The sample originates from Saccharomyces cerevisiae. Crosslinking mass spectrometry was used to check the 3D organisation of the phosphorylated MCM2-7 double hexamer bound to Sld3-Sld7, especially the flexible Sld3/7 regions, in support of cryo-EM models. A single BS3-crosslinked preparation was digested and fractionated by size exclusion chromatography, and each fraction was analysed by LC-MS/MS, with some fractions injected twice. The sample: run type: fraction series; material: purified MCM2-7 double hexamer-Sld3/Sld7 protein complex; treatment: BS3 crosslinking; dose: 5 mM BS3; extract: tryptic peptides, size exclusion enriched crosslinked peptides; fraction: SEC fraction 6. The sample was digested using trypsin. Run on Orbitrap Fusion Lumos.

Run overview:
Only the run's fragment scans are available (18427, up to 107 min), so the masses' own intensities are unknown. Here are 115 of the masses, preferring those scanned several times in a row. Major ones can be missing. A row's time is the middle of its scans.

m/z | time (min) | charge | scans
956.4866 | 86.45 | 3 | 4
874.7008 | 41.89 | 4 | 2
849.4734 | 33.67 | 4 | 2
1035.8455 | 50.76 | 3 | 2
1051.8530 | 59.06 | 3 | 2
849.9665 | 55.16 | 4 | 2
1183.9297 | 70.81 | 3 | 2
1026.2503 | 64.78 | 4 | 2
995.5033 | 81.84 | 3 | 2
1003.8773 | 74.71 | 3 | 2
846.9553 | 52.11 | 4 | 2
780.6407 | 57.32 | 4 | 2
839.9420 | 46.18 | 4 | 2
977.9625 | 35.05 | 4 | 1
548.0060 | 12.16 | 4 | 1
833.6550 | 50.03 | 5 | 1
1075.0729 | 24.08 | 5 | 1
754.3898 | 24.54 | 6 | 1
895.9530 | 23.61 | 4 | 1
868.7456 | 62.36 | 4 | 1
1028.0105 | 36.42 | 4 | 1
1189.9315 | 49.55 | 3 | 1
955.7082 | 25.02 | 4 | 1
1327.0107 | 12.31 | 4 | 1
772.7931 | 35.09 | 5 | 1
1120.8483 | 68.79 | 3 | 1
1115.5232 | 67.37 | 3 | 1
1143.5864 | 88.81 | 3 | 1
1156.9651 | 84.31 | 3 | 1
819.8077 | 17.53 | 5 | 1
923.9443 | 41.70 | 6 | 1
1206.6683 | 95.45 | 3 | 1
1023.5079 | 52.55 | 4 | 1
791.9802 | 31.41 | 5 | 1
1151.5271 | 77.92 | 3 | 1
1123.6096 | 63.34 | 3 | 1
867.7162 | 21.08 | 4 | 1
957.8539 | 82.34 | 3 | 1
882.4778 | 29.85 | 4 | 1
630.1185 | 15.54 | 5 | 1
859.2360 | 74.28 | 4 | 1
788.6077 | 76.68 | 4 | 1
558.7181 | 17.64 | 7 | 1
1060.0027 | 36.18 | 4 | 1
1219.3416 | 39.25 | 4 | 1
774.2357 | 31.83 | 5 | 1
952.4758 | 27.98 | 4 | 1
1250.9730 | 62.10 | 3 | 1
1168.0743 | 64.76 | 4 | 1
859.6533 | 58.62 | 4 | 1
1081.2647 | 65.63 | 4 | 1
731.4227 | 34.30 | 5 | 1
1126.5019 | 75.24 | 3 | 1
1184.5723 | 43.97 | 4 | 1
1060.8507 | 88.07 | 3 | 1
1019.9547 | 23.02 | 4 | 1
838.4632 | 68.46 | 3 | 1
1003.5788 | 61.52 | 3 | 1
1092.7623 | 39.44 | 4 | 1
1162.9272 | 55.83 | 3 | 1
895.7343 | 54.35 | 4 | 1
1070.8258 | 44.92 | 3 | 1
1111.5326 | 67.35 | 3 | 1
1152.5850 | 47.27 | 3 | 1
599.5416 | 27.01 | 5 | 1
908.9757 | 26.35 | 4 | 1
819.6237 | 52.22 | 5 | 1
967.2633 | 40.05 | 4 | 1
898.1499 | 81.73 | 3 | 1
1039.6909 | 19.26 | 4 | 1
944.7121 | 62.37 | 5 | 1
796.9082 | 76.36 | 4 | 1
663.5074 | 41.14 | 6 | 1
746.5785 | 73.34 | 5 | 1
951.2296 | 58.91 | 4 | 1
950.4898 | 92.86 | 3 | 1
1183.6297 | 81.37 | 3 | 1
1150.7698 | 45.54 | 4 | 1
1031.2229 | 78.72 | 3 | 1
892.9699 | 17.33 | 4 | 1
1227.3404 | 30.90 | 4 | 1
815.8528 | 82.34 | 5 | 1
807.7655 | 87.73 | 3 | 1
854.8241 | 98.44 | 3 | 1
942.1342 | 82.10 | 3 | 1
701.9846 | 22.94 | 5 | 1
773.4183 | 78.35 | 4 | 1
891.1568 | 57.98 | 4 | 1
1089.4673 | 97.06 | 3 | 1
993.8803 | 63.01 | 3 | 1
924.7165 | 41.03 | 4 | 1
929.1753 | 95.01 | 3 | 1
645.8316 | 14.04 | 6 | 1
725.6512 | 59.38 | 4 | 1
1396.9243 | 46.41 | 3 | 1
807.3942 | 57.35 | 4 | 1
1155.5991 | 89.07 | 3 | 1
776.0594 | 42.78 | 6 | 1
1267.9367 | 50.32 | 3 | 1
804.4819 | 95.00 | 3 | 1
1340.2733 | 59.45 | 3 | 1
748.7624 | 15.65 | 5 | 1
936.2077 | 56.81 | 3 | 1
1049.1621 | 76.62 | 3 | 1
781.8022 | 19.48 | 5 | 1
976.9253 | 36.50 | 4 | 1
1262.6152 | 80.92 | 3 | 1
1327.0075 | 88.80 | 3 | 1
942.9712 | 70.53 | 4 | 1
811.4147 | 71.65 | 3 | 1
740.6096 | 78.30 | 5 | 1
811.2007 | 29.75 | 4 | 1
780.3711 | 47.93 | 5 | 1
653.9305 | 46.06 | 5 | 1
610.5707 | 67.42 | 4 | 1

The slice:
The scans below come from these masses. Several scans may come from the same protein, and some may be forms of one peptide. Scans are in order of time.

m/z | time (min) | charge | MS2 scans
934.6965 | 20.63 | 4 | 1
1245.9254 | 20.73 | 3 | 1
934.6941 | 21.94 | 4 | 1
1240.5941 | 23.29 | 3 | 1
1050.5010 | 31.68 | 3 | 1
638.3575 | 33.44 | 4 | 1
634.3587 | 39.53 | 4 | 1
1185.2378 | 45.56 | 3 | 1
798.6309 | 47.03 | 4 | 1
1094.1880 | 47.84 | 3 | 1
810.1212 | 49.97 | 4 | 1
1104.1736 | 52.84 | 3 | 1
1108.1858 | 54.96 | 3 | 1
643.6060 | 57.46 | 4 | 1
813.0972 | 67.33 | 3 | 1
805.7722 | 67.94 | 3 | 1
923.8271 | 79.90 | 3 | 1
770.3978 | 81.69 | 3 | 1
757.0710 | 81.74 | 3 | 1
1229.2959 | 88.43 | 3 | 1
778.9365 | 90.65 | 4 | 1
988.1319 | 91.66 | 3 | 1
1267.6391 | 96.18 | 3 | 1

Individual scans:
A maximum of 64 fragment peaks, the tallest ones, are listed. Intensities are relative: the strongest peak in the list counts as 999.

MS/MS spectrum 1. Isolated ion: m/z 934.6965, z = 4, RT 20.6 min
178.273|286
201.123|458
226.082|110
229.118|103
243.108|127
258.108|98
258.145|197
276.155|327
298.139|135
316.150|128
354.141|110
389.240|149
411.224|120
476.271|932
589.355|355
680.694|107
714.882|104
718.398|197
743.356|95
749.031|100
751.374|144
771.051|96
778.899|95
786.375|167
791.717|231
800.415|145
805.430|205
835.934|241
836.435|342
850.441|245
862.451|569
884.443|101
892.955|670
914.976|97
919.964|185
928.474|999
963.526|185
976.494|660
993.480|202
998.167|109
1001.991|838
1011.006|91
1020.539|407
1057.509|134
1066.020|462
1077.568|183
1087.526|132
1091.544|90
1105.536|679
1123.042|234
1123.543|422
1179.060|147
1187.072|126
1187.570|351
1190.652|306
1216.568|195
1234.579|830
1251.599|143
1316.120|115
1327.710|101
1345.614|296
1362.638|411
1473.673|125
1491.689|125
Ranked matches:
  DISIANHVINIHTGNANAM(ox)QNQQEENGSEISIEK picked at isotope +1 85%
  other 15%
From: Minichromosome maintenance protein 5 (MCM5, P29496)
Peak annotations:
m/z 928.474: b_18++
m/z 476.271: y_4
m/z 1001.991: b_19++
m/z 1234.579: y_11
m/z 1105.536: y_10
m/z 892.955: b_17++
m/z 976.494: y_9
m/z 862.451: y_8
m/z 1066.020: b_20++
m/z 201.123: a_2
m/z 1123.543: b_21++ iso1
m/z 1362.638: y_12
m/z 589.355: y_5
m/z 1187.570: b_22++ iso1
m/z 836.435: b_16++ iso1
m/z 276.155: y_2
m/z 1190.652: b_11
m/z 1345.614: y_12-NH3
m/z 850.441: b_8
m/z 835.934: b_16++
m/z 1123.042: b_21++
m/z 791.717: b_22+++
m/z 805.430: y_7
m/z 993.480: b_19-NH3++
m/z 258.145: y_2-H2O
m/z 718.398: y_6
m/z 1216.568: y_11-H2O
m/z 919.964: b_18-NH3++
m/z 963.526: b_9
m/z 1077.568: b_10
m/z 389.240: y_3
m/z 800.415: b_15++
m/z 751.374: b_7
m/z 298.139: b_3-H2O
m/z 1057.509: b_20-NH3++
m/z 1087.526: y_10-H2O
m/z 316.150: b_3
m/z 243.108: int(QN)
m/z 1187.072: b_22++
m/z 1473.673: y_13-NH3
m/z 411.224: b_4-H2O
m/z 714.882: b_13++
m/z 229.118: b_2
m/z 1327.710: b_12
m/z 884.443: b_17-NH3++
m/z 749.031: b_21+++
m/z 258.108: int(QE)

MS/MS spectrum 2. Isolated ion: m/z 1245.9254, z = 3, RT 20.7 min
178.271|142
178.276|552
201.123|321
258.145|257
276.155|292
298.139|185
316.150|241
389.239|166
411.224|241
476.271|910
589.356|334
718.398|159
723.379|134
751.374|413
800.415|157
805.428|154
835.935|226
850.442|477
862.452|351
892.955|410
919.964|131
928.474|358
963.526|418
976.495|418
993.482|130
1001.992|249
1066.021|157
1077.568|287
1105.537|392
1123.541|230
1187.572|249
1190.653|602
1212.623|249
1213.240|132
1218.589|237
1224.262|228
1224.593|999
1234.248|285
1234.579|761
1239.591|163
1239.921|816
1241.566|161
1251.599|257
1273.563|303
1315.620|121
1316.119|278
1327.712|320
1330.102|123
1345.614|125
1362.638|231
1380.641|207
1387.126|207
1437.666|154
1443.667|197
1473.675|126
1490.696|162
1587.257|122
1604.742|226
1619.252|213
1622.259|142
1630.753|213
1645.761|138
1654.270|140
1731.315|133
Ranked matches:
  DISIANHVINIHTGNANAM(ox)QN(deam)QQEENGSEISIEK 65%
  DISIANHVINIHTGNANAM(ox)Q(deam)NQQEENGSEISIEK 30%
Too few site-determining ions to place the modification firmly.
From: Minichromosome maintenance protein 5 (MCM5, P29496)
Peak annotations for the leading candidate:
m/z 1224.593: prec-CH4SO+++
m/z 476.271: y_4
m/z 1239.921: prec-H2O+++
m/z 1234.579: y_11
m/z 1190.653: b_11
m/z 850.442: b_8
m/z 976.495: y_9
m/z 963.526: b_9
m/z 751.374: b_7
m/z 892.955: b_17++
m/z 1105.537: y_10
m/z 928.474: b_18++
m/z 862.452: y_8
m/z 589.356: y_5
m/z 201.123: a_2
m/z 1327.712: b_12
m/z 1273.563: y_23++
m/z 276.155: y_2
m/z 1077.568: b_10
m/z 1316.119: b_24++
m/z 1251.599: b_23++
m/z 258.145: y_2-H2O
m/z 1187.572: b_22++
m/z 1001.992: b_19++
m/z 316.150: b_3
m/z 411.224: b_4-H2O
m/z 1362.638: y_12
m/z 1123.541: b_21++
m/z 835.935: b_16++
m/z 1630.753: b_30++
m/z 1380.641: b_25++
m/z 1387.126: y_25++
m/z 1443.667: y_26++
m/z 298.139: b_3-H2O
m/z 389.239: y_3
m/z 1490.696: y_13
m/z 1241.566: y_23-CH4SO++
m/z 718.398: y_6
m/z 800.415: b_15++
m/z 1066.021: b_20++
m/z 805.428: y_7
m/z 1437.666: b_26++
m/z 1622.259: y_30-CH4SO++
m/z 1654.270: y_30++
m/z 1645.761: y_30-NH3++
m/z 723.379: a_7
m/z 919.964: b_18-NH3++
m/z 993.482: b_19-NH3++
m/z 1473.675: y_13-NH3
m/z 1345.614: y_12-NH3
m/z 1330.102: y_24++

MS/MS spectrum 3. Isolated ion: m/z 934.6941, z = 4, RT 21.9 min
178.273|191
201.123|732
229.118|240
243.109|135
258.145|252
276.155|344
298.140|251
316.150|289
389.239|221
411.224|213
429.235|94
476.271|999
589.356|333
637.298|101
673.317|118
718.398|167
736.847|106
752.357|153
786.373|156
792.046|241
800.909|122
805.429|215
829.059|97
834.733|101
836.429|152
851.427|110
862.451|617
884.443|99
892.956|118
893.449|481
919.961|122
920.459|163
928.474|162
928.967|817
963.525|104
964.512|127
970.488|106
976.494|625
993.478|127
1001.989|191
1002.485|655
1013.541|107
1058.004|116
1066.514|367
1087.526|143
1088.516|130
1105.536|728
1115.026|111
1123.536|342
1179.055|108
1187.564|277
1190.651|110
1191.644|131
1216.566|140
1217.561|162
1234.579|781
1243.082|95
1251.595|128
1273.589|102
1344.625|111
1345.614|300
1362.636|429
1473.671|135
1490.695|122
Ranked matches:
  DISIAN(deam)HVINIHTGNANAM(ox)QNQQEENGSEISIEK 95%
From: Minichromosome maintenance protein 5 (MCM5, P29496)
Peak annotations:
m/z 476.271: y_4
m/z 928.967: b_18++
m/z 1234.579: y_11
m/z 201.123: a_2
m/z 1105.536: y_10
m/z 1002.485: b_19++
m/z 976.494: y_9
m/z 862.451: y_8
m/z 893.449: b_17++
m/z 1362.636: y_12
m/z 1066.514: b_20++
m/z 276.155: y_2
m/z 1123.536: b_21++
m/z 589.356: y_5
m/z 1345.614: y_12-NH3
m/z 316.150: b_3
m/z 1187.564: b_22++
m/z 258.145: y_2-H2O
m/z 298.140: b_3-H2O
m/z 792.046: b_22+++
m/z 229.118: b_2
m/z 389.239: y_3
m/z 805.429: y_7
m/z 411.224: b_4-H2O
m/z 718.398: y_6
m/z 920.459: b_18-NH3++
m/z 1217.561: y_11-NH3
m/z 752.357: b_7
m/z 836.429: b_16++
m/z 1087.526: y_10-H2O
m/z 1216.566: y_11-H2O
m/z 243.109: int(QN)
m/z 1473.671: y_13-NH3
m/z 1191.644: b_11
m/z 1088.516: y_10-NH3
m/z 1251.595: b_23++
m/z 993.478: b_19-H2O++
m/z 964.512: b_9
m/z 800.909: b_15++
m/z 919.961: b_18-H2O++
m/z 1490.695: y_13
m/z 1058.004: b_20-NH3++
m/z 1344.625: y_12-H2O
m/z 1115.026: b_21-NH3++
m/z 851.427: b_8
m/z 1179.055: b_22-NH3++
m/z 736.847: y_13-H2O++
m/z 834.733: b_23+++
m/z 884.443: b_17-H2O++
m/z 1243.082: b_23-NH3++
m/z 429.235: b_4

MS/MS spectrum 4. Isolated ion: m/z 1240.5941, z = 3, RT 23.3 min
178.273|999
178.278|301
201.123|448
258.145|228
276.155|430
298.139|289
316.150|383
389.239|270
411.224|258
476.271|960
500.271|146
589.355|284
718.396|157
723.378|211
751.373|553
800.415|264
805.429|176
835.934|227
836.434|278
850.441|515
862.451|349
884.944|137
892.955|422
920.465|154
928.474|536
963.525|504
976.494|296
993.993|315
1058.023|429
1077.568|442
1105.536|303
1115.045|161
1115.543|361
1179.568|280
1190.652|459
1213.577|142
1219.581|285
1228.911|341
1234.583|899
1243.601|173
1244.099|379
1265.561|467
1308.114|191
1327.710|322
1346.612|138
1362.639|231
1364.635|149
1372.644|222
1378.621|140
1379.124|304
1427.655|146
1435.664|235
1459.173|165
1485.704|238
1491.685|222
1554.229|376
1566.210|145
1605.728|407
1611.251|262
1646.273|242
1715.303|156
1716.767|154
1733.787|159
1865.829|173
Against scan 3, this peptide measures about 15.99 Da lighter. Shared peaks include that scan's y_5, y_6, y_7, y_8, y_9, y_10, y_11 and y_12. Moved by the same mass, divided by the ion's charge: scan 3's b_22++ to 1179.568, b_23++ to 1243.601.
Ranked matches:
  DISIANHVINIHTGNANAMQNQ(deam)QEENGSEISIEK 80%
  DISIANHVINIHTGNANAMQN(deam)QQEENGSEISIEK 15%
Too few site-determining ions to place the modification firmly.
From: Minichromosome maintenance protein 5 (MCM5, P29496)
Peak annotations for the leading candidate:
m/z 476.271: y_4
m/z 1234.583: y_11
m/z 751.373: b_7
m/z 928.474: b_18++
m/z 850.441: b_8
m/z 963.525: b_9
m/z 1265.561: y_23++
m/z 1190.652: b_11
m/z 201.123: a_2
m/z 1077.568: b_10
m/z 276.155: y_2
m/z 1058.023: b_20++
m/z 892.955: b_17++
m/z 1605.728: y_14
m/z 316.150: b_3
m/z 1244.099: b_23++ iso1
m/z 1115.543: b_21++ iso1
m/z 862.451: y_8
m/z 1327.710: b_12
m/z 993.993: b_19++
m/z 1379.124: y_25++
m/z 1105.536: y_10
m/z 976.494: y_9
m/z 298.139: b_3-H2O
m/z 589.355: y_5
m/z 1179.568: b_22++
m/z 836.434: b_16++ iso1
m/z 389.239: y_3
m/z 800.415: b_15++
m/z 411.224: b_4-H2O
m/z 1646.273: y_30++
m/z 1435.664: y_26++
m/z 1362.639: y_12
m/z 258.145: y_2-H2O
m/z 835.934: b_16++
m/z 1372.644: b_25++
m/z 1491.685: y_13
m/z 723.378: a_7
m/z 1308.114: b_24++
m/z 805.429: y_7
m/z 1243.601: b_23++
m/z 1115.045: b_21++
m/z 1733.787: y_15
m/z 718.396: y_6
m/z 1716.767: y_15-NH3
m/z 500.271: b_5
m/z 1566.210: b_29++

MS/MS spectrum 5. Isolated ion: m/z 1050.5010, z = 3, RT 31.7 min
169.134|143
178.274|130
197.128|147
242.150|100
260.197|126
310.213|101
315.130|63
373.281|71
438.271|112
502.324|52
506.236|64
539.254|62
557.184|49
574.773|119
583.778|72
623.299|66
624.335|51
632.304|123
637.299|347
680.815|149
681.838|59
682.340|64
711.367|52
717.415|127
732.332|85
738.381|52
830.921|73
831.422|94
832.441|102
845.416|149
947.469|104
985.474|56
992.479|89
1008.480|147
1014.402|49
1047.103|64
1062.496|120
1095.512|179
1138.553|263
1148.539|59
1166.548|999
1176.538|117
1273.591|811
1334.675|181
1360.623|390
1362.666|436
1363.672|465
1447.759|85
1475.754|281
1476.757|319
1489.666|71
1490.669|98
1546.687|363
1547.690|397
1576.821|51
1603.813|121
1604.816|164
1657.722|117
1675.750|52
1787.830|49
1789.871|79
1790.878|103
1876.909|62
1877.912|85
Ranked matches:
  SFDRPEIYSAPVLQGESPNDDDNTEIIK 99%
From: Minichromosome maintenance protein 5 (MCM5, P29496)
Peak annotations:
m/z 1166.548: b_10
m/z 1273.591: y_11
m/z 1363.672: b_12 iso1
m/z 1362.666: b_12
m/z 1547.690: y_14 iso1
m/z 1360.623: y_12
m/z 1546.687: y_14
m/z 637.299: y_11++
m/z 1476.757: b_13 iso1
m/z 1475.754: b_13
m/z 1138.553: a_10
m/z 1334.675: a_12
m/z 1095.512: b_9
m/z 1604.816: b_14 iso1
m/z 845.416: b_7
m/z 680.815: y_12++
m/z 197.128: int(PV)
m/z 1008.480: b_8
m/z 169.134: int(PV-CO)
m/z 717.415: y_6
m/z 260.197: y_2
m/z 632.304: b_11++
m/z 1603.813: b_14
m/z 1062.496: y_9
m/z 574.773: b_10-H2O++
m/z 1657.722: y_15-NH3
m/z 1176.538: y_10
m/z 438.271: int(PVLQ)
m/z 947.469: y_8
m/z 1790.878: b_16 iso1
m/z 832.441: y_7
m/z 310.213: int(PVL)
m/z 242.150: int(LQ)
m/z 1490.669: y_13 iso1
m/z 831.422: b_15++ iso1
m/z 992.479: y_18++
m/z 732.332: b_6
m/z 1447.759: a_13
m/z 1877.912: b_17 iso1
m/z 1789.871: b_16
m/z 830.921: b_15++
m/z 583.778: b_10++
m/z 1489.666: y_13
m/z 373.281: y_3
m/z 623.299: b_11-H2O++
m/z 506.236: b_4
m/z 682.340: b_12++ iso1
m/z 315.130: int(QGE)
m/z 539.254: b_9-H2O++
m/z 1876.909: b_17
m/z 1148.539: b_10-H2O
m/z 681.838: b_12++
m/z 738.381: b_13++
m/z 502.324: y_4
m/z 624.335: int(PVLQGE)
m/z 557.184: int(PNDDD)
m/z 1787.830: y_16

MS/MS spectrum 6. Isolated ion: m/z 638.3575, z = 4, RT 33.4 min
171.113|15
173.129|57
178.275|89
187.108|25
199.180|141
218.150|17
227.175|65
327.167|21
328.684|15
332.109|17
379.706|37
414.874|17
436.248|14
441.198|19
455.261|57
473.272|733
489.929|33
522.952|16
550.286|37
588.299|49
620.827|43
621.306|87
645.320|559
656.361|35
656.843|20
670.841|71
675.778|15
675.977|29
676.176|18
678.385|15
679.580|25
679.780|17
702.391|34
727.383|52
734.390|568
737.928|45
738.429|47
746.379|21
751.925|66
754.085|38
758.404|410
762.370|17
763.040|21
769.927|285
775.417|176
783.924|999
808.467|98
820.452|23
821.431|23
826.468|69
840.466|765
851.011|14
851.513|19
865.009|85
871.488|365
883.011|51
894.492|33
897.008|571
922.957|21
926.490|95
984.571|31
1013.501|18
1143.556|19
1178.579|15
Ranked matches:
  ILPDGM(ox)RLRGDINVLLLGDPGTAK 90%
From: Minichromosome maintenance protein 5 (MCM5, P29496)
Peak annotations:
m/z 783.924: b_14++
m/z 840.466: b_15++
m/z 473.272: y_5
m/z 897.008: b_16++
m/z 734.390: b_13++
m/z 645.320: y_7
m/z 758.404: y_8
m/z 871.488: y_9
m/z 775.417: y_22+++
m/z 199.180: a_2
m/z 227.175: b_2
m/z 455.261: y_5-H2O
m/z 588.299: y_6
m/z 620.827: b_11++
m/z 379.706: y_8++
m/z 894.492: b_8-H2O
m/z 489.929: b_13+++
m/z 984.571: y_10
m/z 327.167: int(PGTA)
m/z 218.150: y_2
m/z 522.952: b_14+++
m/z 171.113: int(LG)
m/z 436.248: y_9++

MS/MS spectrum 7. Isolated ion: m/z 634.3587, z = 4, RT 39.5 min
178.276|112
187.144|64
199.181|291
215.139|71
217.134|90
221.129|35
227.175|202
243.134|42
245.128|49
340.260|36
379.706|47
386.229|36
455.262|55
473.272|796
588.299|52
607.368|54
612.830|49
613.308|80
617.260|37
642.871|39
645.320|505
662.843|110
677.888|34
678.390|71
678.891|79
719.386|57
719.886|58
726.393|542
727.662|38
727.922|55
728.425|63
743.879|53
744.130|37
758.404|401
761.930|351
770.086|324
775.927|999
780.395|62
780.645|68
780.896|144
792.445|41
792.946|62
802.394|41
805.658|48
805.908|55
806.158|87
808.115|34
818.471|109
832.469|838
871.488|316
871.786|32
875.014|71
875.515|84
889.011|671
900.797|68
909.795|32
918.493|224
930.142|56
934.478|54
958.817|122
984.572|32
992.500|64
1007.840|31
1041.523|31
Compared with scan 6, this peptide measures about 16.00 Da lighter. Recurring here: scan 6's b_2, y_5, y_6, y_7, y_8, y_8++, y_9 and y_10. Shifted by that mass, divided by the ion's charge: scan 6's b_11++ to 612.830, b_13++ to 726.393, b_14++ to 775.927, b_15++ to 832.469, b_16++ to 889.011.
Ranked matches:
  ILPDGMRLRGDINVLLLGDPGTAK 90%
From: Minichromosome maintenance protein 5 (MCM5, P29496)
Peak annotations:
m/z 775.927: b_14++
m/z 832.469: b_15++
m/z 473.272: y_5
m/z 889.011: b_16++
m/z 726.393: b_13++
m/z 645.320: y_7
m/z 758.404: y_8
m/z 770.086: y_22+++
m/z 871.488: y_9
m/z 199.181: a_2
m/z 227.175: b_2
m/z 455.262: y_5-H2O
m/z 588.299: y_6
m/z 612.830: b_11++
m/z 379.706: y_8++
m/z 340.260: int(LLL)
m/z 984.572: y_10

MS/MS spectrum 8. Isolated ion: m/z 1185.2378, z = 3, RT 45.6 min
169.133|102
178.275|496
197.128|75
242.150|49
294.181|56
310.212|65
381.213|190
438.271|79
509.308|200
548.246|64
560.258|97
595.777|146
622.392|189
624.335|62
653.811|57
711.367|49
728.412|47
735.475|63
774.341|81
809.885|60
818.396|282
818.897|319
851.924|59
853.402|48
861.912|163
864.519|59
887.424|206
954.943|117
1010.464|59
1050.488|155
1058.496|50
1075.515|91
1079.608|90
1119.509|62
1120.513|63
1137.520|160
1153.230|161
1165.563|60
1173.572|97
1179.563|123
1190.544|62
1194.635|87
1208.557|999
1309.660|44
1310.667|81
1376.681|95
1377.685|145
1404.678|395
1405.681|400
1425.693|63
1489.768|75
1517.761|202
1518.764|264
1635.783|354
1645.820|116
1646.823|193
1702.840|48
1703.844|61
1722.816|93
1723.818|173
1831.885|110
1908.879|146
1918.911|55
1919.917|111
Ranked matches:
  (ac)-SFDRPEIYSAPVLQGESPNDDDNTEIIKSFK 99%
From: Minichromosome maintenance protein 5 (MCM5, P29496)
Peak annotations:
m/z 1208.557: b_10
m/z 1405.681: b_12 iso1
m/z 1404.678: b_12
m/z 1635.783: y_14
m/z 818.897: y_14++ iso1
m/z 818.396: y_14++
m/z 1518.764: b_13 iso1
m/z 887.424: b_7
m/z 1517.761: b_13
m/z 509.308: y_4
m/z 1646.823: b_14 iso1
m/z 381.213: y_3
m/z 622.392: y_5
m/z 1723.818: y_15 iso1
m/z 861.912: y_15++
m/z 1137.520: b_9
m/z 1050.488: b_8
m/z 595.777: b_10-H2O++
m/z 1908.879: y_17
m/z 1377.685: a_12 iso1
m/z 1179.563: prec-NH3+++
m/z 954.943: y_17++
m/z 1645.820: b_14
m/z 1919.917: b_17 iso1
m/z 1831.885: b_16
m/z 169.133: int(PV-CO)
m/z 560.258: b_9-H2O++
m/z 1173.572: y_21++
m/z 1376.681: a_12
m/z 1722.816: y_15
m/z 1075.515: y_19++
m/z 1079.608: y_9
m/z 1194.635: y_10
m/z 774.341: b_6
m/z 438.271: int(PVLQ)
m/z 1489.768: a_13
m/z 197.128: int(PV)
m/z 310.212: int(PVL)
m/z 548.246: b_4
m/z 1120.513: b_9-H2O iso1
m/z 735.475: y_6
m/z 1119.509: b_9-H2O
m/z 624.335: int(PVLQGE)
m/z 1190.544: b_10-H2O
m/z 1703.844: b_15 iso1
m/z 809.885: y_14-NH3++
m/z 1010.464: y_18-NH3++
m/z 851.924: b_15++
m/z 864.519: y_7
m/z 294.181: y_2
m/z 1918.911: b_17
m/z 242.150: int(LQ)
m/z 853.402: y_15-NH3++
m/z 1702.840: b_15
m/z 1309.660: y_11

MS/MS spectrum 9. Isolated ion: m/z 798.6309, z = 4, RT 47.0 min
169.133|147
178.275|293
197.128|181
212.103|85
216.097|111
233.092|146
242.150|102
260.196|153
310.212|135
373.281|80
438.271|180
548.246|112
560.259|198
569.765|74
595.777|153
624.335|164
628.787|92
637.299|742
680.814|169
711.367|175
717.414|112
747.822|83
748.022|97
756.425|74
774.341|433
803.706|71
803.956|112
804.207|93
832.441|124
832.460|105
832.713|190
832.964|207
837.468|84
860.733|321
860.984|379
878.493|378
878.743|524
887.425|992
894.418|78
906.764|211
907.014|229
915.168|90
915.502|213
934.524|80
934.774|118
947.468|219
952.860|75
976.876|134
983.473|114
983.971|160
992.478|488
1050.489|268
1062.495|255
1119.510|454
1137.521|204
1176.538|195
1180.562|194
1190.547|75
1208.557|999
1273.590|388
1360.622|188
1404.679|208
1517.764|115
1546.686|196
Against scan 5, the neutral mass is about 42.01 Da heavier. Shared peaks include scan 5's y_9, y_10, y_11, y_11++, y_12, y_12++, y_14 and y_18++. Moved by the same mass: scan 5's b_4 to 548.246, b_6 to 774.341, b_7 to 887.425, b_8 to 1050.489, b_9 to 1137.521.
Ranked matches:
  (ac)-SFDRPEIYSAPVLQGESPNDDDNTEIIK 99%
From: Minichromosome maintenance protein 5 (MCM5, P29496)
Peak annotations:
m/z 1208.557: b_10
m/z 887.425: b_7
m/z 637.299: y_11++
m/z 992.478: y_18++
m/z 1119.510: b_9-H2O
m/z 774.341: b_6
m/z 1273.590: y_11
m/z 1050.489: b_8
m/z 1062.495: y_9
m/z 947.468: y_8
m/z 1404.679: b_12
m/z 1137.521: b_9
m/z 560.259: b_9-H2O++
m/z 1546.686: y_14
m/z 1176.538: y_10
m/z 1180.562: a_10
m/z 1360.622: y_12
m/z 197.128: int(PV)
m/z 438.271: int(PVLQ)
m/z 680.814: y_12++
m/z 624.335: int(PVLQGE)
m/z 983.971: y_18-NH3++
m/z 595.777: b_10-H2O++
m/z 260.196: y_2
m/z 169.133: int(PV-CO)
m/z 310.212: int(PVL)
m/z 832.441: y_7
m/z 1517.764: b_13
m/z 983.473: y_18-H2O++
m/z 548.246: b_4
m/z 717.414: y_6
m/z 216.097: int(NT)
m/z 242.150: int(LQ)
m/z 628.787: y_11-NH3++
m/z 212.103: int(PN)
m/z 373.281: y_3
m/z 894.418: y_16++
m/z 1190.547: b_10-H2O

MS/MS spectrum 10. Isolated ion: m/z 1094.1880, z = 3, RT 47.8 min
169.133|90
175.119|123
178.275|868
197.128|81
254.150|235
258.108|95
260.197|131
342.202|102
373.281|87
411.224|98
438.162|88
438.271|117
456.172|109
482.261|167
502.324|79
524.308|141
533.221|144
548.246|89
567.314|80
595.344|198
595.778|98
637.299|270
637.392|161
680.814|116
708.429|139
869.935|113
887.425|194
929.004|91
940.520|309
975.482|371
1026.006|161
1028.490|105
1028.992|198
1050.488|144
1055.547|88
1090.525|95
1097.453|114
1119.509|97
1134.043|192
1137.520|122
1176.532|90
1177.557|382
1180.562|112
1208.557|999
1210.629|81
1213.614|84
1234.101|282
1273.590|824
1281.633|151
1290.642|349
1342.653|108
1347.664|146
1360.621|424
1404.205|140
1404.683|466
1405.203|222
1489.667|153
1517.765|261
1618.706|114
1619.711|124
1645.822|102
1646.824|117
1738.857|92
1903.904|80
Against scan 5, this peptide measures about 131.06 Da heavier. Recurring here: that scan's y_3, y_4, y_10, y_11, y_11++, y_12, y_12++ and y_13.
Ranked matches:
  MSFDRPEIYSAPVLQGESPNDDDNTEIIK 90%
From: Minichromosome maintenance protein 5 (MCM5, P29496)
Peak annotations:
m/z 1273.590: y_11
m/z 1360.621: y_12
m/z 637.299: y_11++
m/z 1489.667: y_13
m/z 260.197: y_2
m/z 438.271: int(PVLQ)
m/z 680.814: y_12++
m/z 1176.532: y_10
m/z 373.281: y_3
m/z 1903.904: b_17-NH3
m/z 502.324: y_4

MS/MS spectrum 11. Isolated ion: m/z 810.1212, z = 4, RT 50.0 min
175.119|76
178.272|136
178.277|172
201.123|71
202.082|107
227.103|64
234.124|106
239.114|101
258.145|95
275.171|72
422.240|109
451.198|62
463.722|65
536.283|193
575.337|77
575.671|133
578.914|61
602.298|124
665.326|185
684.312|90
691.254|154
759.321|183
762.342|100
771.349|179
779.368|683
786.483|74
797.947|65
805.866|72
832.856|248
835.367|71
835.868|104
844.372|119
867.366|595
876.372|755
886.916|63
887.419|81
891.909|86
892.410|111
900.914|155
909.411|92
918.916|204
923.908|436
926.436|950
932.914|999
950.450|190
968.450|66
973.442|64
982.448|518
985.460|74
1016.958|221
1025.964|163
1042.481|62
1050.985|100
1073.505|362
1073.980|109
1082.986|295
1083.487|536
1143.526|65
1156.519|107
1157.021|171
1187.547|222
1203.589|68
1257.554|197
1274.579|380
Ranked matches:
  HTM(ox)SM(ox)APDVTREEFSLVSNFFNENFQK 99%
From: Origin recognition complex subunit 2 (ORC2, P32833)
Peak annotations:
m/z 932.914: b_16++
m/z 926.436: y_7
m/z 876.372: b_15++
m/z 779.368: y_6
m/z 867.366: b_15-H2O++
m/z 1083.487: b_19++ iso1
m/z 982.448: b_17++
m/z 923.908: b_16-H2O++
m/z 1274.579: y_10
m/z 1073.505: y_8
m/z 1082.986: b_19++
m/z 832.856: b_14++
m/z 1187.547: y_9
m/z 1016.958: b_18-H2O++
m/z 1257.554: y_10-NH3
m/z 536.283: y_4
m/z 665.326: y_5
m/z 759.321: b_13++
m/z 771.349: b_20+++
m/z 1157.021: b_20++ iso1
m/z 1025.964: b_18++
m/z 691.254: b_6
m/z 422.240: y_3
m/z 1073.980: b_19-H2O++
m/z 1156.519: b_20++
m/z 202.082: int(SN)
m/z 239.114: b_2
m/z 762.342: y_6-NH3
m/z 258.145: y_2-NH3
m/z 909.411: y_7-NH3
m/z 684.312: b_18+++
m/z 275.171: y_2
m/z 805.866: prec-NH3++++
m/z 201.123: int(VT)
m/z 463.722: y_7++
m/z 973.442: b_17-H2O++

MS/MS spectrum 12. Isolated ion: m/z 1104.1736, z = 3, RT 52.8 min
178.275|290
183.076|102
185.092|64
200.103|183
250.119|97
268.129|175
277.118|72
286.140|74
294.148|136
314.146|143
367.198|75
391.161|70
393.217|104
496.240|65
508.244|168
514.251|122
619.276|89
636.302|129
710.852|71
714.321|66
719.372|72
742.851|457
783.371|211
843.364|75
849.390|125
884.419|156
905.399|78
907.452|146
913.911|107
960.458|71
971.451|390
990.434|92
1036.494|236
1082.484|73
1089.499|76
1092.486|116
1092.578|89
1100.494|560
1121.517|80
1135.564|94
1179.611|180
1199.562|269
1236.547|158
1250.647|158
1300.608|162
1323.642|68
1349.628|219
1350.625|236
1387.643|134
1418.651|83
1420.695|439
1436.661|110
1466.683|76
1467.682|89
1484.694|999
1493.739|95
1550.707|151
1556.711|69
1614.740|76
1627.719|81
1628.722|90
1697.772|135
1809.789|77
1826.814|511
Ranked matches:
  AQNYNFVFHDISNFEPSTVESTFQDVM(ox)K 99%
From: Origin recognition complex subunit 2 (ORC2, P32833)
Peak annotations:
m/z 1484.694: y_13
m/z 1100.494: y_9
m/z 1826.814: b_15
m/z 742.851: y_13++
m/z 1420.695: y_13-CH4SO
m/z 971.451: y_8
m/z 1199.562: y_10
m/z 1036.494: y_9-CH4SO
m/z 1350.625: b_11 iso1
m/z 1349.628: b_11
m/z 783.371: y_6
m/z 200.103: b_2
m/z 268.129: int(PST-H2O)
m/z 508.244: y_4
m/z 1300.608: y_11
m/z 1236.547: b_10
m/z 884.419: y_7
m/z 1550.707: b_13
m/z 907.452: y_8-CH4SO
m/z 314.146: b_3
m/z 294.148: y_2
m/z 1697.772: b_14
m/z 1387.643: y_12
m/z 636.302: y_5
m/z 849.390: b_14++
m/z 514.251: int(PSTVE)
m/z 1436.661: b_12
m/z 913.911: b_15++
m/z 393.217: y_3
m/z 183.076: b_2-NH3
m/z 1135.564: y_10-CH4SO
m/z 619.276: y_5-NH3
m/z 1467.682: y_13-H2O iso1
m/z 1418.651: b_12-H2O
m/z 1121.517: b_9
m/z 905.399: b_15-NH3++
m/z 1809.789: b_15-NH3
m/z 1466.683: y_13-H2O
m/z 286.140: int(PST)
m/z 1082.484: y_9-H2O
m/z 277.118: y_2-NH3
m/z 719.372: y_6-CH4SO
m/z 710.852: y_13-CH4SO++
m/z 391.161: int(NFE)
m/z 1323.642: y_12-CH4SO
m/z 185.092: int(PS)

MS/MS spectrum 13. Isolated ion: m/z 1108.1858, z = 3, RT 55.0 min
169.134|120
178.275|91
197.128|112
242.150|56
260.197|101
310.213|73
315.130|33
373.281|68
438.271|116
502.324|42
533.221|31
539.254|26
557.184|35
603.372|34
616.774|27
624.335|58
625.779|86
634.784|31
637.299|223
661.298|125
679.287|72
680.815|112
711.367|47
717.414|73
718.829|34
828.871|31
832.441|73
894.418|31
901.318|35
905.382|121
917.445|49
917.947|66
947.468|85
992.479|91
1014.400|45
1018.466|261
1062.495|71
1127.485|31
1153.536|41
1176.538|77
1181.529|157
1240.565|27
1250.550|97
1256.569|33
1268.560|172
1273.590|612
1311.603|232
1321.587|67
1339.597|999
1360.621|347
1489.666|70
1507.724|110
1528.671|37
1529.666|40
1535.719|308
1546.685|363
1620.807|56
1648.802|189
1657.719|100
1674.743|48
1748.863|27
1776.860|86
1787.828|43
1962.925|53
Relative to scan 10, this peptide measures about 41.99 Da heavier. Shared peaks include scan 10's y_3, y_4, y_10, y_11, y_11++, y_12, y_12++ and y_13.
Ranked matches:
  (ac)-MSFDRPEIYSAPVLQGESPNDDDNTEIIK 99%
From: Minichromosome maintenance protein 5 (MCM5, P29496)
Peak annotations:
m/z 1339.597: b_11
m/z 1273.590: y_11
m/z 1546.685: y_14
m/z 1360.621: y_12
m/z 1535.719: b_13
m/z 1018.466: b_8
m/z 1311.603: a_11
m/z 637.299: y_11++
m/z 1648.802: b_14
m/z 1268.560: b_10
m/z 1181.529: b_9
m/z 661.298: b_11-H2O++
m/z 905.382: b_7
m/z 169.134: int(PV-CO)
m/z 438.271: int(PVLQ)
m/z 197.128: int(PV)
m/z 680.815: y_12++
m/z 1507.724: a_13
m/z 260.197: y_2
m/z 1657.719: y_15-NH3
m/z 1250.550: b_10-H2O
m/z 992.479: y_18++
m/z 625.779: b_10-H2O++
m/z 1776.860: b_15
m/z 947.468: y_8
m/z 1176.538: y_10
m/z 832.441: y_7
m/z 717.414: y_6
m/z 310.213: int(PVL)
m/z 679.287: b_5
m/z 1062.495: y_9
m/z 1489.666: y_13
m/z 373.281: y_3
m/z 1321.587: b_11-H2O
m/z 917.947: b_16++ iso1
m/z 624.335: int(PVLQGE)
m/z 1620.807: a_14
m/z 242.150: int(LQ)
m/z 1962.925: b_17
m/z 917.445: b_16++
m/z 1674.743: y_15
m/z 1787.828: y_16
m/z 502.324: y_4
m/z 1153.536: a_9
m/z 1529.666: y_14-NH3
m/z 1528.671: y_14-H2O
m/z 557.184: int(PNDDD)
m/z 603.372: y_5
m/z 718.829: b_12++
m/z 1256.569: y_11-NH3
m/z 315.130: int(QGE)
m/z 828.871: y_15-H2O++
m/z 634.784: b_10++
m/z 894.418: y_16++
m/z 1240.565: a_10
m/z 1748.863: a_15

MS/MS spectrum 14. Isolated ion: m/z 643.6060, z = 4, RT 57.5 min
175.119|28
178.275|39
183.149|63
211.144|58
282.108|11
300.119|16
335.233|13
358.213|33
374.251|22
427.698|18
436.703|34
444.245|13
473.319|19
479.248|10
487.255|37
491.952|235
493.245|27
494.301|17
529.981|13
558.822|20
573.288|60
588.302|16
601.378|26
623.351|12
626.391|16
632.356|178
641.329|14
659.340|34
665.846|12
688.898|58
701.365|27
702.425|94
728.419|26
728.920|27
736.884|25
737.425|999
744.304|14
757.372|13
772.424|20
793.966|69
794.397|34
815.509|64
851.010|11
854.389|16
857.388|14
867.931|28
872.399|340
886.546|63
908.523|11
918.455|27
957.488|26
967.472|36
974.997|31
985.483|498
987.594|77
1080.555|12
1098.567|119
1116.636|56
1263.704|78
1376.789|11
Ranked matches:
  KLSDEPSDIIPLFETAITQVAKR 99%
From: Minichromosome maintenance protein 5 (MCM5, P29496)
Peak annotations:
m/z 737.425: y_13++
m/z 985.483: b_9
m/z 872.399: b_8
m/z 491.952: y_13+++
m/z 632.356: y_11++
m/z 1098.567: b_10
m/z 702.425: y_6
m/z 1263.704: y_11
m/z 987.594: y_9
m/z 793.966: y_14++
m/z 815.509: y_7
m/z 183.149: int(IP-CO)
m/z 886.546: y_8
m/z 573.288: b_5
m/z 211.144: int(IP)
m/z 688.898: y_12++
m/z 1116.636: y_10
m/z 487.255: int(PLFE)
m/z 967.472: b_9-H2O
m/z 436.703: b_8++
m/z 659.340: int(PLFETA)
m/z 358.213: int(PLF)
m/z 175.119: y_1
m/z 728.920: y_13-H2O++ iso1
m/z 493.245: b_9++
m/z 601.378: y_5
m/z 957.488: a_9
m/z 728.419: y_13-H2O++
m/z 374.251: y_3
m/z 558.822: y_10++
m/z 473.319: y_4
m/z 427.698: b_8-H2O++
m/z 494.301: y_9++
m/z 588.302: int(PLFET)
m/z 300.119: int(PSD)
m/z 854.389: b_8-H2O
m/z 444.245: b_4
m/z 757.372: b_7
m/z 1080.555: b_10-H2O
m/z 623.351: y_11-H2O++
m/z 282.108: int(PSD-H2O)
m/z 1376.789: y_12

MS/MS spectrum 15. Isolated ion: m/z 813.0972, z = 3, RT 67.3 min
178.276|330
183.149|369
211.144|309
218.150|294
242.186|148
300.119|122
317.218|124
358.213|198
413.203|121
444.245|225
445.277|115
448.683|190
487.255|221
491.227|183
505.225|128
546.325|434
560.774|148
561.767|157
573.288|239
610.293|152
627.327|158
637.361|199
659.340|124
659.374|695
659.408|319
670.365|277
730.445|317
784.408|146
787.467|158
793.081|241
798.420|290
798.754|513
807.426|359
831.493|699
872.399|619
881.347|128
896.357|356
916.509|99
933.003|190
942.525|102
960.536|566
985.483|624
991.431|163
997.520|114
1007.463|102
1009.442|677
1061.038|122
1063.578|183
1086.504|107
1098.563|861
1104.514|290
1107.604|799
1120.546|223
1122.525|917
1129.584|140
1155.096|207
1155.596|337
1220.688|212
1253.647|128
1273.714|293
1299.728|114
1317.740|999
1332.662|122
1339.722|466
Ranked matches:
  KLSDEPSDIIPLFETAITQVAK with a sodium ion in place of a proton (+21.982 Da); the site is not settled 90%
From: Minichromosome maintenance protein 5 (MCM5, P29496)
Peak annotations:
m/z 1317.740: y_12
m/z 1098.563: y_20++
m/z 1107.604: y_10
m/z 831.493: y_8
m/z 659.374: y_12++
m/z 960.536: y_9
m/z 546.325: y_5
m/z 183.149: int(IP-CO)
m/z 807.426: prec-NH3+++
m/z 1155.596: y_21++ iso1
m/z 659.408: y_6
m/z 730.445: y_7
m/z 211.144: int(IP)
m/z 218.150: y_2
m/z 573.288: b_5
m/z 444.245: b_4
m/z 1120.546: b_10
m/z 487.255: int(PLFE)
m/z 1220.688: y_11
m/z 1155.096: y_21++
m/z 358.213: int(PLF)
m/z 933.003: y_17++
m/z 560.774: b_10++
m/z 242.186: b_2
m/z 659.340: int(PLFETA)
m/z 317.218: y_3
m/z 1061.038: b_19++
m/z 445.277: y_4
m/z 997.520: y_18++
m/z 1299.728: y_12-H2O
m/z 1007.463: b_9
m/z 942.525: y_9-H2O

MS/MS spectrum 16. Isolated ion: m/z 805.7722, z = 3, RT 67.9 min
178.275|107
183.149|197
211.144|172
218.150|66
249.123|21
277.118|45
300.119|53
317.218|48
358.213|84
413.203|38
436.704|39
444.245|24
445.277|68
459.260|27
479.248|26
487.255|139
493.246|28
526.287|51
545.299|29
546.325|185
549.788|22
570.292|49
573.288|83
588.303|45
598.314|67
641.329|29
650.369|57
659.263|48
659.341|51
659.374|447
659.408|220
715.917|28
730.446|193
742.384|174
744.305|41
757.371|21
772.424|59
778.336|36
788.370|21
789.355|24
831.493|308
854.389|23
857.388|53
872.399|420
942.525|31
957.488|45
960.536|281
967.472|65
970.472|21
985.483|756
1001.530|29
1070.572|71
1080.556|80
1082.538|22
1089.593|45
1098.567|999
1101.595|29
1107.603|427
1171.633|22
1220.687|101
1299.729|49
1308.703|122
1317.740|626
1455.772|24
Relative to scan 15, the neutral mass is about 21.98 Da lighter. Recurring here: that scan's y_6, y_7, y_8, y_9, y_10, y_11, y_12 and y_12++. Shifted by that mass, divided by the ion's charge: scan 15's b_9 to 985.483, b_10 to 1098.567, b_10++ to 549.788.
Ranked matches:
  KLSDEPSDIIPLFETAITQVAK 99%
From: Minichromosome maintenance protein 5 (MCM5, P29496)
Peak annotations:
m/z 1098.567: b_10
m/z 985.483: b_9
m/z 1317.740: y_12
m/z 659.374: y_12++
m/z 1107.603: y_10
m/z 872.399: b_8
m/z 831.493: y_8
m/z 960.536: y_9
m/z 659.408: y_6
m/z 183.149: int(IP-CO)
m/z 730.446: y_7
m/z 546.325: y_5
m/z 211.144: int(IP)
m/z 487.255: int(PLFE)
m/z 1308.703: b_12
m/z 1220.687: y_11
m/z 358.213: int(PLF)
m/z 573.288: b_5
m/z 1080.556: b_10-H2O
m/z 1070.572: a_10
m/z 445.277: y_4
m/z 598.314: b_11++
m/z 218.150: y_2
m/z 967.472: b_9-H2O
m/z 650.369: y_12-H2O++
m/z 300.119: int(PSD)
m/z 526.287: int(PSDII)
m/z 659.341: int(PLFETA)
m/z 1299.729: y_12-H2O
m/z 317.218: y_3
m/z 1089.593: y_10-H2O
m/z 957.488: a_9
m/z 588.303: int(PLFET)
m/z 277.118: int(FE)
m/z 436.704: b_8++
m/z 413.203: int(PSDI)
m/z 942.525: y_9-H2O
m/z 545.299: y_10-H2O++
m/z 715.917: y_13++
m/z 493.246: b_9++
m/z 444.245: b_4
m/z 1455.772: b_13
m/z 854.389: b_8-H2O
m/z 549.788: b_10++
m/z 249.123: int(FE-CO)
m/z 757.371: b_7

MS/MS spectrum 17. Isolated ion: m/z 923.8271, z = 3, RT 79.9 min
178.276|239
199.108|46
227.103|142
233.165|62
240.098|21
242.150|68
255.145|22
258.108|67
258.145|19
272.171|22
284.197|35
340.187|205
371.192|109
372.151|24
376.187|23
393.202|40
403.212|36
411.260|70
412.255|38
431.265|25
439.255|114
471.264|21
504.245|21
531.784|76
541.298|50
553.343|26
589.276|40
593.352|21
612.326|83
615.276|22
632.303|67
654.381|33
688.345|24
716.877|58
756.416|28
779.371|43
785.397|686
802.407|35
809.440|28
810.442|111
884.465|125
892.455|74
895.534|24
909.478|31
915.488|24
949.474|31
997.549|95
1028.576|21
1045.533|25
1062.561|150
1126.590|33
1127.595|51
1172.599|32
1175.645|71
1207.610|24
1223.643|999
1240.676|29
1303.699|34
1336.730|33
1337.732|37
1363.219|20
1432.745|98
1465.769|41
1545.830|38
Ranked matches:
  FIDQQFLK(ac)LQEIPELVPVGEMPR picked at isotope +1 99%
From: Minichromosome maintenance protein 5 (MCM5, P29496)
Peak annotations:
m/z 1223.643: y_11
m/z 785.397: y_7
m/z 340.187: int(EIP)
m/z 1062.561: b_8
m/z 227.103: int(PE)
m/z 884.465: y_8
m/z 439.255: int(PELV)
m/z 371.192: int(LQE)
m/z 1432.745: b_11
m/z 997.549: y_9
m/z 612.326: y_11++
m/z 531.784: b_8++
m/z 892.455: b_7
m/z 1175.645: b_9
m/z 242.150: int(LQ)
m/z 258.108: int(QE)
m/z 632.303: b_5
m/z 233.165: a_2
m/z 716.877: b_11++
m/z 1127.595: y_10 iso1
m/z 541.298: int(K(ac)LQE)
m/z 199.108: int(PE-CO)
m/z 779.371: b_6
m/z 1465.769: y_13
m/z 589.276: y_5
m/z 393.202: y_7++
m/z 1545.830: b_12
m/z 412.255: int(K(ac)LQ)
m/z 1337.732: y_12 iso1
m/z 403.212: y_3
m/z 284.197: int(LK(ac))
m/z 1303.699: b_10
m/z 1126.590: y_10
m/z 1336.730: y_12
m/z 1045.533: b_8-NH3
m/z 431.265: int(FLK(ac))
m/z 372.151: int(DQQ)
m/z 688.345: y_6
m/z 376.187: b_3
m/z 272.171: y_2
m/z 615.276: b_5-NH3
m/z 255.145: y_2-NH3
m/z 504.245: b_4
m/z 240.098: int(QE-H2O)

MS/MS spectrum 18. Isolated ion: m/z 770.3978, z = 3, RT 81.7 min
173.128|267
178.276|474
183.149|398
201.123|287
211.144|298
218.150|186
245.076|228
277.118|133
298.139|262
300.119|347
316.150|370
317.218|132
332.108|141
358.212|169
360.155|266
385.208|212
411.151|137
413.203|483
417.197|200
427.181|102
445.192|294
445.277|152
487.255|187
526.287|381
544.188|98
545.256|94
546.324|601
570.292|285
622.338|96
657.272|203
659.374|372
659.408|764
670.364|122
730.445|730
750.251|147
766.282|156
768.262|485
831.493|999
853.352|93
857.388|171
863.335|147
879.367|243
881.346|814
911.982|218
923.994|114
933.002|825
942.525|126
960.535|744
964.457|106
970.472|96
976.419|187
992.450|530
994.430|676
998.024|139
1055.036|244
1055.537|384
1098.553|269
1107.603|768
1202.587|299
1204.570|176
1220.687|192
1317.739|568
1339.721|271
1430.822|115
Compared with scan 15, the neutral mass is about 128.10 Da lighter. The peaks in common include scan 15's y_8, y_9, y_10, y_11, y_12, y_12++, y_17++ and y_20++. Shifted by that mass: that scan's b_4 to 316.150 (b_3 here), b_5 to 445.192 (b_4 here), b_9 to 879.367 (b_8 here), b_10 to 992.450 (b_9 here).
Ranked matches:
  LSDEPSDIIPLFETAITQVAK, carrying a sodium ion in place of a proton (+21.982 Da) at an undetermined site 90%
From: Minichromosome maintenance protein 5 (MCM5, P29496)
Peak annotations:
m/z 831.493: y_8
m/z 933.002: y_17++
m/z 1107.603: y_10
m/z 659.408: y_6
m/z 960.535: y_9
m/z 730.445: y_7
m/z 546.324: y_5
m/z 1317.739: y_12
m/z 992.450: b_9
m/z 183.149: int(IP-CO)
m/z 1055.537: y_19++ iso1
m/z 659.374: y_12++
m/z 316.150: b_3
m/z 1202.587: b_11
m/z 211.144: int(IP)
m/z 445.192: b_4
m/z 201.123: b_2
m/z 1098.553: y_20++
m/z 173.128: a_2
m/z 298.139: b_3-H2O
m/z 1055.036: y_19++
m/z 879.367: b_8
m/z 245.076: int(DE)
m/z 417.197: a_4
m/z 1220.687: y_11
m/z 487.255: int(PLFE)
m/z 218.150: y_2
m/z 358.212: int(PLF)
m/z 766.282: b_7
m/z 445.277: y_4
m/z 332.108: int(SDE)
m/z 277.118: int(FE)
m/z 317.218: y_3
m/z 942.525: y_9-H2O
m/z 1430.822: y_13
m/z 923.994: y_17-H2O++
m/z 964.457: a_9
m/z 427.181: b_4-H2O

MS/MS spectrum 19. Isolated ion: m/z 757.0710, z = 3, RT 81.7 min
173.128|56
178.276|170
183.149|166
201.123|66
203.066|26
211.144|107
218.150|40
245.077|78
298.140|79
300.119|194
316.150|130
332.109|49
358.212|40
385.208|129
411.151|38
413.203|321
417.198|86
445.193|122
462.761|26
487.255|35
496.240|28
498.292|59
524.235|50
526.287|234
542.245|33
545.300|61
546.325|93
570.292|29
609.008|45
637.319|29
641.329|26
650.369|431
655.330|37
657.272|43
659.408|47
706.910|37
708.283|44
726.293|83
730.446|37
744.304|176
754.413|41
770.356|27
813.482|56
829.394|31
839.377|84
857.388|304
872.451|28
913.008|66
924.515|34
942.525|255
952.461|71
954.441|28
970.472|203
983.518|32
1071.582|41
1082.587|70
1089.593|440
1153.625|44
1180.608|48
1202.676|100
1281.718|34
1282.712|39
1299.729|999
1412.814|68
Against scan 18, the neutral mass is about 39.98 Da lighter. Recurring here: that scan's b_2, b_3, b_4, y_2, y_5, y_6 and y_7. Moved by the same mass, divided by the ion's charge: that scan's y_17++ to 913.008.
Ranked matches:
  LSDEPSDIIPLFET(-h2o)AITQVAK 85%
  other 15%
From: Minichromosome maintenance protein 5 (MCM5, P29496)
Peak annotations:
m/z 1299.729: y_12
m/z 1089.593: y_10
m/z 650.369: y_12++
m/z 413.203: int(PSDI)
m/z 857.388: b_8
m/z 942.525: y_9
m/z 526.287: int(PSDII)
m/z 970.472: b_9
m/z 300.119: int(PSD)
m/z 744.304: b_7
m/z 183.149: int(IP-CO)
m/z 316.150: b_3
m/z 445.193: b_4
m/z 211.144: int(IP)
m/z 1202.676: y_11
m/z 546.325: y_5
m/z 417.198: a_4
m/z 839.377: b_8-H2O
m/z 726.293: b_7-H2O
m/z 298.140: b_3-H2O
m/z 245.077: int(DE)
m/z 952.461: b_9-H2O
m/z 1412.814: y_13
m/z 201.123: b_2
m/z 913.008: y_17++
m/z 545.300: y_10++
m/z 813.482: y_8
m/z 173.128: a_2
m/z 524.235: b_5-H2O
m/z 332.109: int(SDE)
m/z 1180.608: b_11
m/z 659.408: y_6
m/z 1071.582: y_10-H2O
m/z 358.212: int(PLF)
m/z 218.150: y_2
m/z 1282.712: y_12-NH3
m/z 730.446: y_7
m/z 706.910: y_13++
m/z 487.255: int(PLFE)
m/z 1281.718: y_12-H2O
m/z 924.515: y_9-H2O
m/z 542.245: b_5
m/z 829.394: a_8
m/z 570.292: int(PLFET(-h2o))
m/z 641.329: int(PLFET(-h2o)A)
m/z 203.066: int(SD)
m/z 462.761: y_9-H2O++

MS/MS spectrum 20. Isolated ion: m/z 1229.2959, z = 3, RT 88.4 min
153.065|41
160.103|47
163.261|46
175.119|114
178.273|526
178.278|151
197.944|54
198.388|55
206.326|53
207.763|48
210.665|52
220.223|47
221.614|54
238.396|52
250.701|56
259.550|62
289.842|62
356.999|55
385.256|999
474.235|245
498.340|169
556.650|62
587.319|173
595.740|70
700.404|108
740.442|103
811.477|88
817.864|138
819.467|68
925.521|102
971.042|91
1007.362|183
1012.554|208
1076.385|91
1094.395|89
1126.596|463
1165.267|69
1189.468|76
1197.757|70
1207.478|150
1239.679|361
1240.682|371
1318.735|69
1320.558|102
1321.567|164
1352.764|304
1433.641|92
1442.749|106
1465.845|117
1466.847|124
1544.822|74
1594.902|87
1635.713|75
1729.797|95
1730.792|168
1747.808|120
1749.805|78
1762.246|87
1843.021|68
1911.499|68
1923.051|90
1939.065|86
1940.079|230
Ranked matches:
  PENTSM(ox)DTDSLLLNSLPTFQLILNSNANQIPLR 98%
From: Minichromosome maintenance protein 5 (MCM5, P29496)
Peak annotations:
m/z 385.256: y_3
m/z 1126.596: y_10
m/z 1240.682: y_11 iso1
m/z 1239.679: y_11
m/z 1352.764: y_12
m/z 474.235: int(PTFQ)
m/z 1012.554: y_9
m/z 1007.362: b_9
m/z 587.319: int(PTFQL)
m/z 498.340: y_4
m/z 1730.792: b_16-NH3
m/z 1321.567: b_12 iso1
m/z 1207.478: b_11
m/z 1466.847: y_13 iso1
m/z 1747.808: b_16
m/z 1465.845: y_13
m/z 175.119: y_1
m/z 700.404: int(PTFQLI)
m/z 740.442: y_6
m/z 1320.558: b_12
m/z 925.521: y_8
m/z 1729.797: b_16-H2O
m/z 1433.641: b_13
m/z 1076.385: b_10-H2O
m/z 1094.395: b_10
m/z 811.477: y_7
m/z 1939.065: y_17
m/z 1189.468: b_11-H2O

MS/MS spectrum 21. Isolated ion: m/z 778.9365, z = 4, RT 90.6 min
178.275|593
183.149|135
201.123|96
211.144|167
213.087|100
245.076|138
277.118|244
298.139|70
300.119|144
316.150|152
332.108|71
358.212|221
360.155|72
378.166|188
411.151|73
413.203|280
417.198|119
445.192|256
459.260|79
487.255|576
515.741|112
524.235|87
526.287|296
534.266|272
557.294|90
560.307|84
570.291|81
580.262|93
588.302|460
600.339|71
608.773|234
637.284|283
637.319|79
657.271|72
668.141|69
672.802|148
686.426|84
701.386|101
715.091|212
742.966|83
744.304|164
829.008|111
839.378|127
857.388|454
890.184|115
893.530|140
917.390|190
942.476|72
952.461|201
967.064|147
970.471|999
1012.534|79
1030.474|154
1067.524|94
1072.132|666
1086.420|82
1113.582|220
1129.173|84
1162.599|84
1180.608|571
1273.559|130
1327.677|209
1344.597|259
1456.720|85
Compared with scan 18, this peptide measures about 803.55 Da heavier. Shared peaks include scan 18's b_2, b_3 and b_4.
Ranked matches:
  LSDEPSDIIPLFETAITQVAKRISILSR 90%
From: Minichromosome maintenance protein 5 (MCM5, P29496)
Peak annotations:
m/z 970.471: b_9
m/z 1072.132: y_19++
m/z 487.255: int(PLFE)
m/z 1180.608: b_11
m/z 588.302: int(PLFET)
m/z 857.388: b_8
m/z 526.287: int(PSDII)
m/z 413.203: int(PSDI)
m/z 445.192: b_4
m/z 277.118: int(FE)
m/z 358.212: y_3-NH3
m/z 715.091: y_19+++
m/z 1327.677: b_12
m/z 952.461: b_9-H2O
m/z 378.166: int(FET)
m/z 211.144: int(IP)
m/z 744.304: b_7
m/z 316.150: b_3
m/z 967.064: y_17++
m/z 300.119: int(PSD)
m/z 893.530: y_16++
m/z 245.076: int(DE)
m/z 183.149: int(IP-CO)
m/z 839.378: b_8-H2O
m/z 417.198: a_4
m/z 890.184: y_24+++
m/z 829.008: y_15++
m/z 201.123: b_2
m/z 1067.524: b_10
m/z 524.235: b_5-H2O
m/z 1456.720: b_13
m/z 686.426: y_12++
m/z 1162.599: b_11-H2O
m/z 742.966: y_13++
m/z 942.476: a_9
m/z 360.155: int(FET-H2O)
m/z 332.108: int(SDE)
m/z 298.139: b_3-H2O

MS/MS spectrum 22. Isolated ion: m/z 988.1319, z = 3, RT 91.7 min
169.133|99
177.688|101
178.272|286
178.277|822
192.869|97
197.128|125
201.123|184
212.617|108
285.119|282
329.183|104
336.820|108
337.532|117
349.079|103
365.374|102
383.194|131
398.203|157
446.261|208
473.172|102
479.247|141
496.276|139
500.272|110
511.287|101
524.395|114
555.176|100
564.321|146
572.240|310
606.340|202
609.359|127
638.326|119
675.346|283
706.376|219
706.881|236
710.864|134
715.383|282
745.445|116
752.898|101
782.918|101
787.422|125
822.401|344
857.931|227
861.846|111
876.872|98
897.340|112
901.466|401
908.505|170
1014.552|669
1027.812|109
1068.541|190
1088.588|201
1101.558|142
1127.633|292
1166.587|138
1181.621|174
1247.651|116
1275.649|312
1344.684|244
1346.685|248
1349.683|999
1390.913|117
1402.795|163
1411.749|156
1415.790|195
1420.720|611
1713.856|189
Ranked matches:
  (ac)-MDSPVLQSAYDPSGQYLC(cam)YVTVALDK 90%
From: U3 small nucleolar RNA-associated protein 5 (UTP5, Q04177)
Peak annotations:
m/z 572.240: b_5
m/z 1344.684: y_11
m/z 446.261: y_4
m/z 1068.541: y_9
m/z 1713.856: y_15
m/z 1181.621: y_10
m/z 908.505: y_8
m/z 745.445: y_7
m/z 473.172: b_4

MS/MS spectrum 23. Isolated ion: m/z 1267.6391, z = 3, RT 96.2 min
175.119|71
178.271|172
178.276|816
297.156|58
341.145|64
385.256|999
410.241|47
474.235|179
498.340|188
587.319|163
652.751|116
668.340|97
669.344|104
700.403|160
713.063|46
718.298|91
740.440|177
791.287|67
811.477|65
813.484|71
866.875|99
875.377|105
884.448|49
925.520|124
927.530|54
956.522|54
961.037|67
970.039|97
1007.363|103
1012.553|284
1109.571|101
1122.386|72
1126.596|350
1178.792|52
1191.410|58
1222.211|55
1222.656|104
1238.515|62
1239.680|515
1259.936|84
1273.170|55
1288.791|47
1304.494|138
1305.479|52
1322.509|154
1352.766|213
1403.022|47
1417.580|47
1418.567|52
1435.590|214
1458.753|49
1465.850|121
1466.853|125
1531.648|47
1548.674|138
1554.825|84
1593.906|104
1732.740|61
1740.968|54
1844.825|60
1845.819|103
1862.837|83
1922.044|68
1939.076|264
Relative to scan 20, this peptide measures about 115.03 Da heavier. The peaks in common include that scan's y_7, y_8, y_9, y_10, y_11, y_12, y_13 and y_17. Moved by the same mass: scan 20's b_9 to 1122.386 (b_10 here), b_11 to 1322.509 (b_12 here), b_12 to 1435.590 (b_13 here), b_13 to 1548.674 (b_14 here), b_16 to 1862.837 (b_17 here).
Ranked matches:
  DPENTSM(ox)DTDSLLLNSLPTFQLILNSNANQIPLR 99%
From: Minichromosome maintenance protein 5 (MCM5, P29496)
Peak annotations:
m/z 385.256: y_3
m/z 1239.680: y_11
m/z 1126.596: y_10
m/z 1012.553: y_9
m/z 1939.076: y_17
m/z 1435.590: b_13
m/z 1352.766: y_12
m/z 498.340: y_4
m/z 474.235: int(PTFQ)
m/z 740.440: y_6
m/z 587.319: int(PTFQL)
m/z 700.403: int(PTFQLI)
m/z 1322.509: b_12
m/z 1304.494: b_12-H2O
m/z 1548.674: b_14
m/z 1466.853: y_13 iso1
m/z 925.520: y_8
m/z 1465.850: y_13
m/z 1222.656: y_11-NH3
m/z 1593.906: y_14
m/z 1007.363: b_9
m/z 1845.819: b_17-NH3
m/z 1109.571: y_10-NH3
m/z 970.039: y_17++
m/z 1862.837: b_17
m/z 1122.386: b_10
m/z 175.119: y_1
m/z 1922.044: y_17-NH3
m/z 961.037: y_17-H2O++
m/z 791.287: b_7
m/z 811.477: y_7
m/z 341.145: int(PEN)
m/z 1844.825: b_17-H2O
m/z 1191.410: b_11-H2O
m/z 1740.968: y_15
m/z 1418.567: b_13-NH3
m/z 1305.479: b_12-NH3
m/z 1417.580: b_13-H2O
m/z 1531.648: b_14-NH3

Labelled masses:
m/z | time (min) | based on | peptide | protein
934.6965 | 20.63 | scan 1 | DISIANHVINIHTGNANAM(ox)QNQQEENGSEISIEK picked at isotope +1 | MCM5
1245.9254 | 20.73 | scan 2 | DISIANHVINIHTGNANAM(ox)QN(deam)QQEENGSEISIEK (site uncertain) | MCM5
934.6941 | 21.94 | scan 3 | DISIAN(deam)HVINIHTGNANAM(ox)QNQQEENGSEISIEK | MCM5
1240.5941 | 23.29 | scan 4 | DISIANHVINIHTGNANAMQNQ(deam)QEENGSEISIEK (site uncertain) | MCM5
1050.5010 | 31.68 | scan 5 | SFDRPEIYSAPVLQGESPNDDDNTEIIK | MCM5
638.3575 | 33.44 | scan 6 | ILPDGM(ox)RLRGDINVLLLGDPGTAK | MCM5
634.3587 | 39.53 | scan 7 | ILPDGMRLRGDINVLLLGDPGTAK | MCM5
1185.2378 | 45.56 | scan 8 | (ac)-SFDRPEIYSAPVLQGESPNDDDNTEIIKSFK | MCM5
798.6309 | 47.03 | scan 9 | (ac)-SFDRPEIYSAPVLQGESPNDDDNTEIIK | MCM5
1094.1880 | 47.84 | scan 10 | MSFDRPEIYSAPVLQGESPNDDDNTEIIK | MCM5
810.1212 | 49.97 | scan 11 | HTM(ox)SM(ox)APDVTREEFSLVSNFFNENFQK | ORC2
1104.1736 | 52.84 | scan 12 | AQNYNFVFHDISNFEPSTVESTFQDVM(ox)K | ORC2
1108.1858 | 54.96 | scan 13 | (ac)-MSFDRPEIYSAPVLQGESPNDDDNTEIIK | MCM5
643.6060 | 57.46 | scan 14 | KLSDEPSDIIPLFETAITQVAKR | MCM5
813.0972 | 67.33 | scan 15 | KLSDEPSDIIPLFETAITQVAK and a sodium ion in place of a proton (+21.982 Da), position not fixed by the fragments | MCM5
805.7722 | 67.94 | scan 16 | KLSDEPSDIIPLFETAITQVAK | MCM5
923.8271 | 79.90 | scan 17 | FIDQQFLK(ac)LQEIPELVPVGEMPR picked at isotope +1 | MCM5
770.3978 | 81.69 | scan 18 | LSDEPSDIIPLFETAITQVAK with a sodium ion in place of a proton (+21.982 Da) (unlocalised) | MCM5
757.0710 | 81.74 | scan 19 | LSDEPSDIIPLFET(-h2o)AITQVAK | MCM5
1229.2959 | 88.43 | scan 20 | PENTSM(ox)DTDSLLLNSLPTFQLILNSNANQIPLR | MCM5
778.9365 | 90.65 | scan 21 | LSDEPSDIIPLFETAITQVAKRISILSR | MCM5
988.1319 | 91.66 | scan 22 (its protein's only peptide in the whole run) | (ac)-MDSPVLQSAYDPSGQYLC(cam)YVTVALDK | UTP5 (rests on one peptide)
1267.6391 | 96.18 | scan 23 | DPENTSM(ox)DTDSLLLNSLPTFQLILNSNANQIPLR | MCM5

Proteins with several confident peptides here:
- Scans 1, 2, 3, 4, 5, 6, 7, 8, 9, 10, 13, 14, 15, 16, 17, 18, 19, 20, 21 and 23: 12 peptides of Minichromosome maintenance protein 5 (MCM5, P29496). These scans cover residues 1-32, 78-106, 116-149, 250-272, 399-422 and 565-598 of its 775 residues.
- Scans 11 and 12: 2 peptides of Origin recognition complex subunit 2 (ORC2, P32833). These scans cover residues 261-287 and 470-497 of its 620 residues.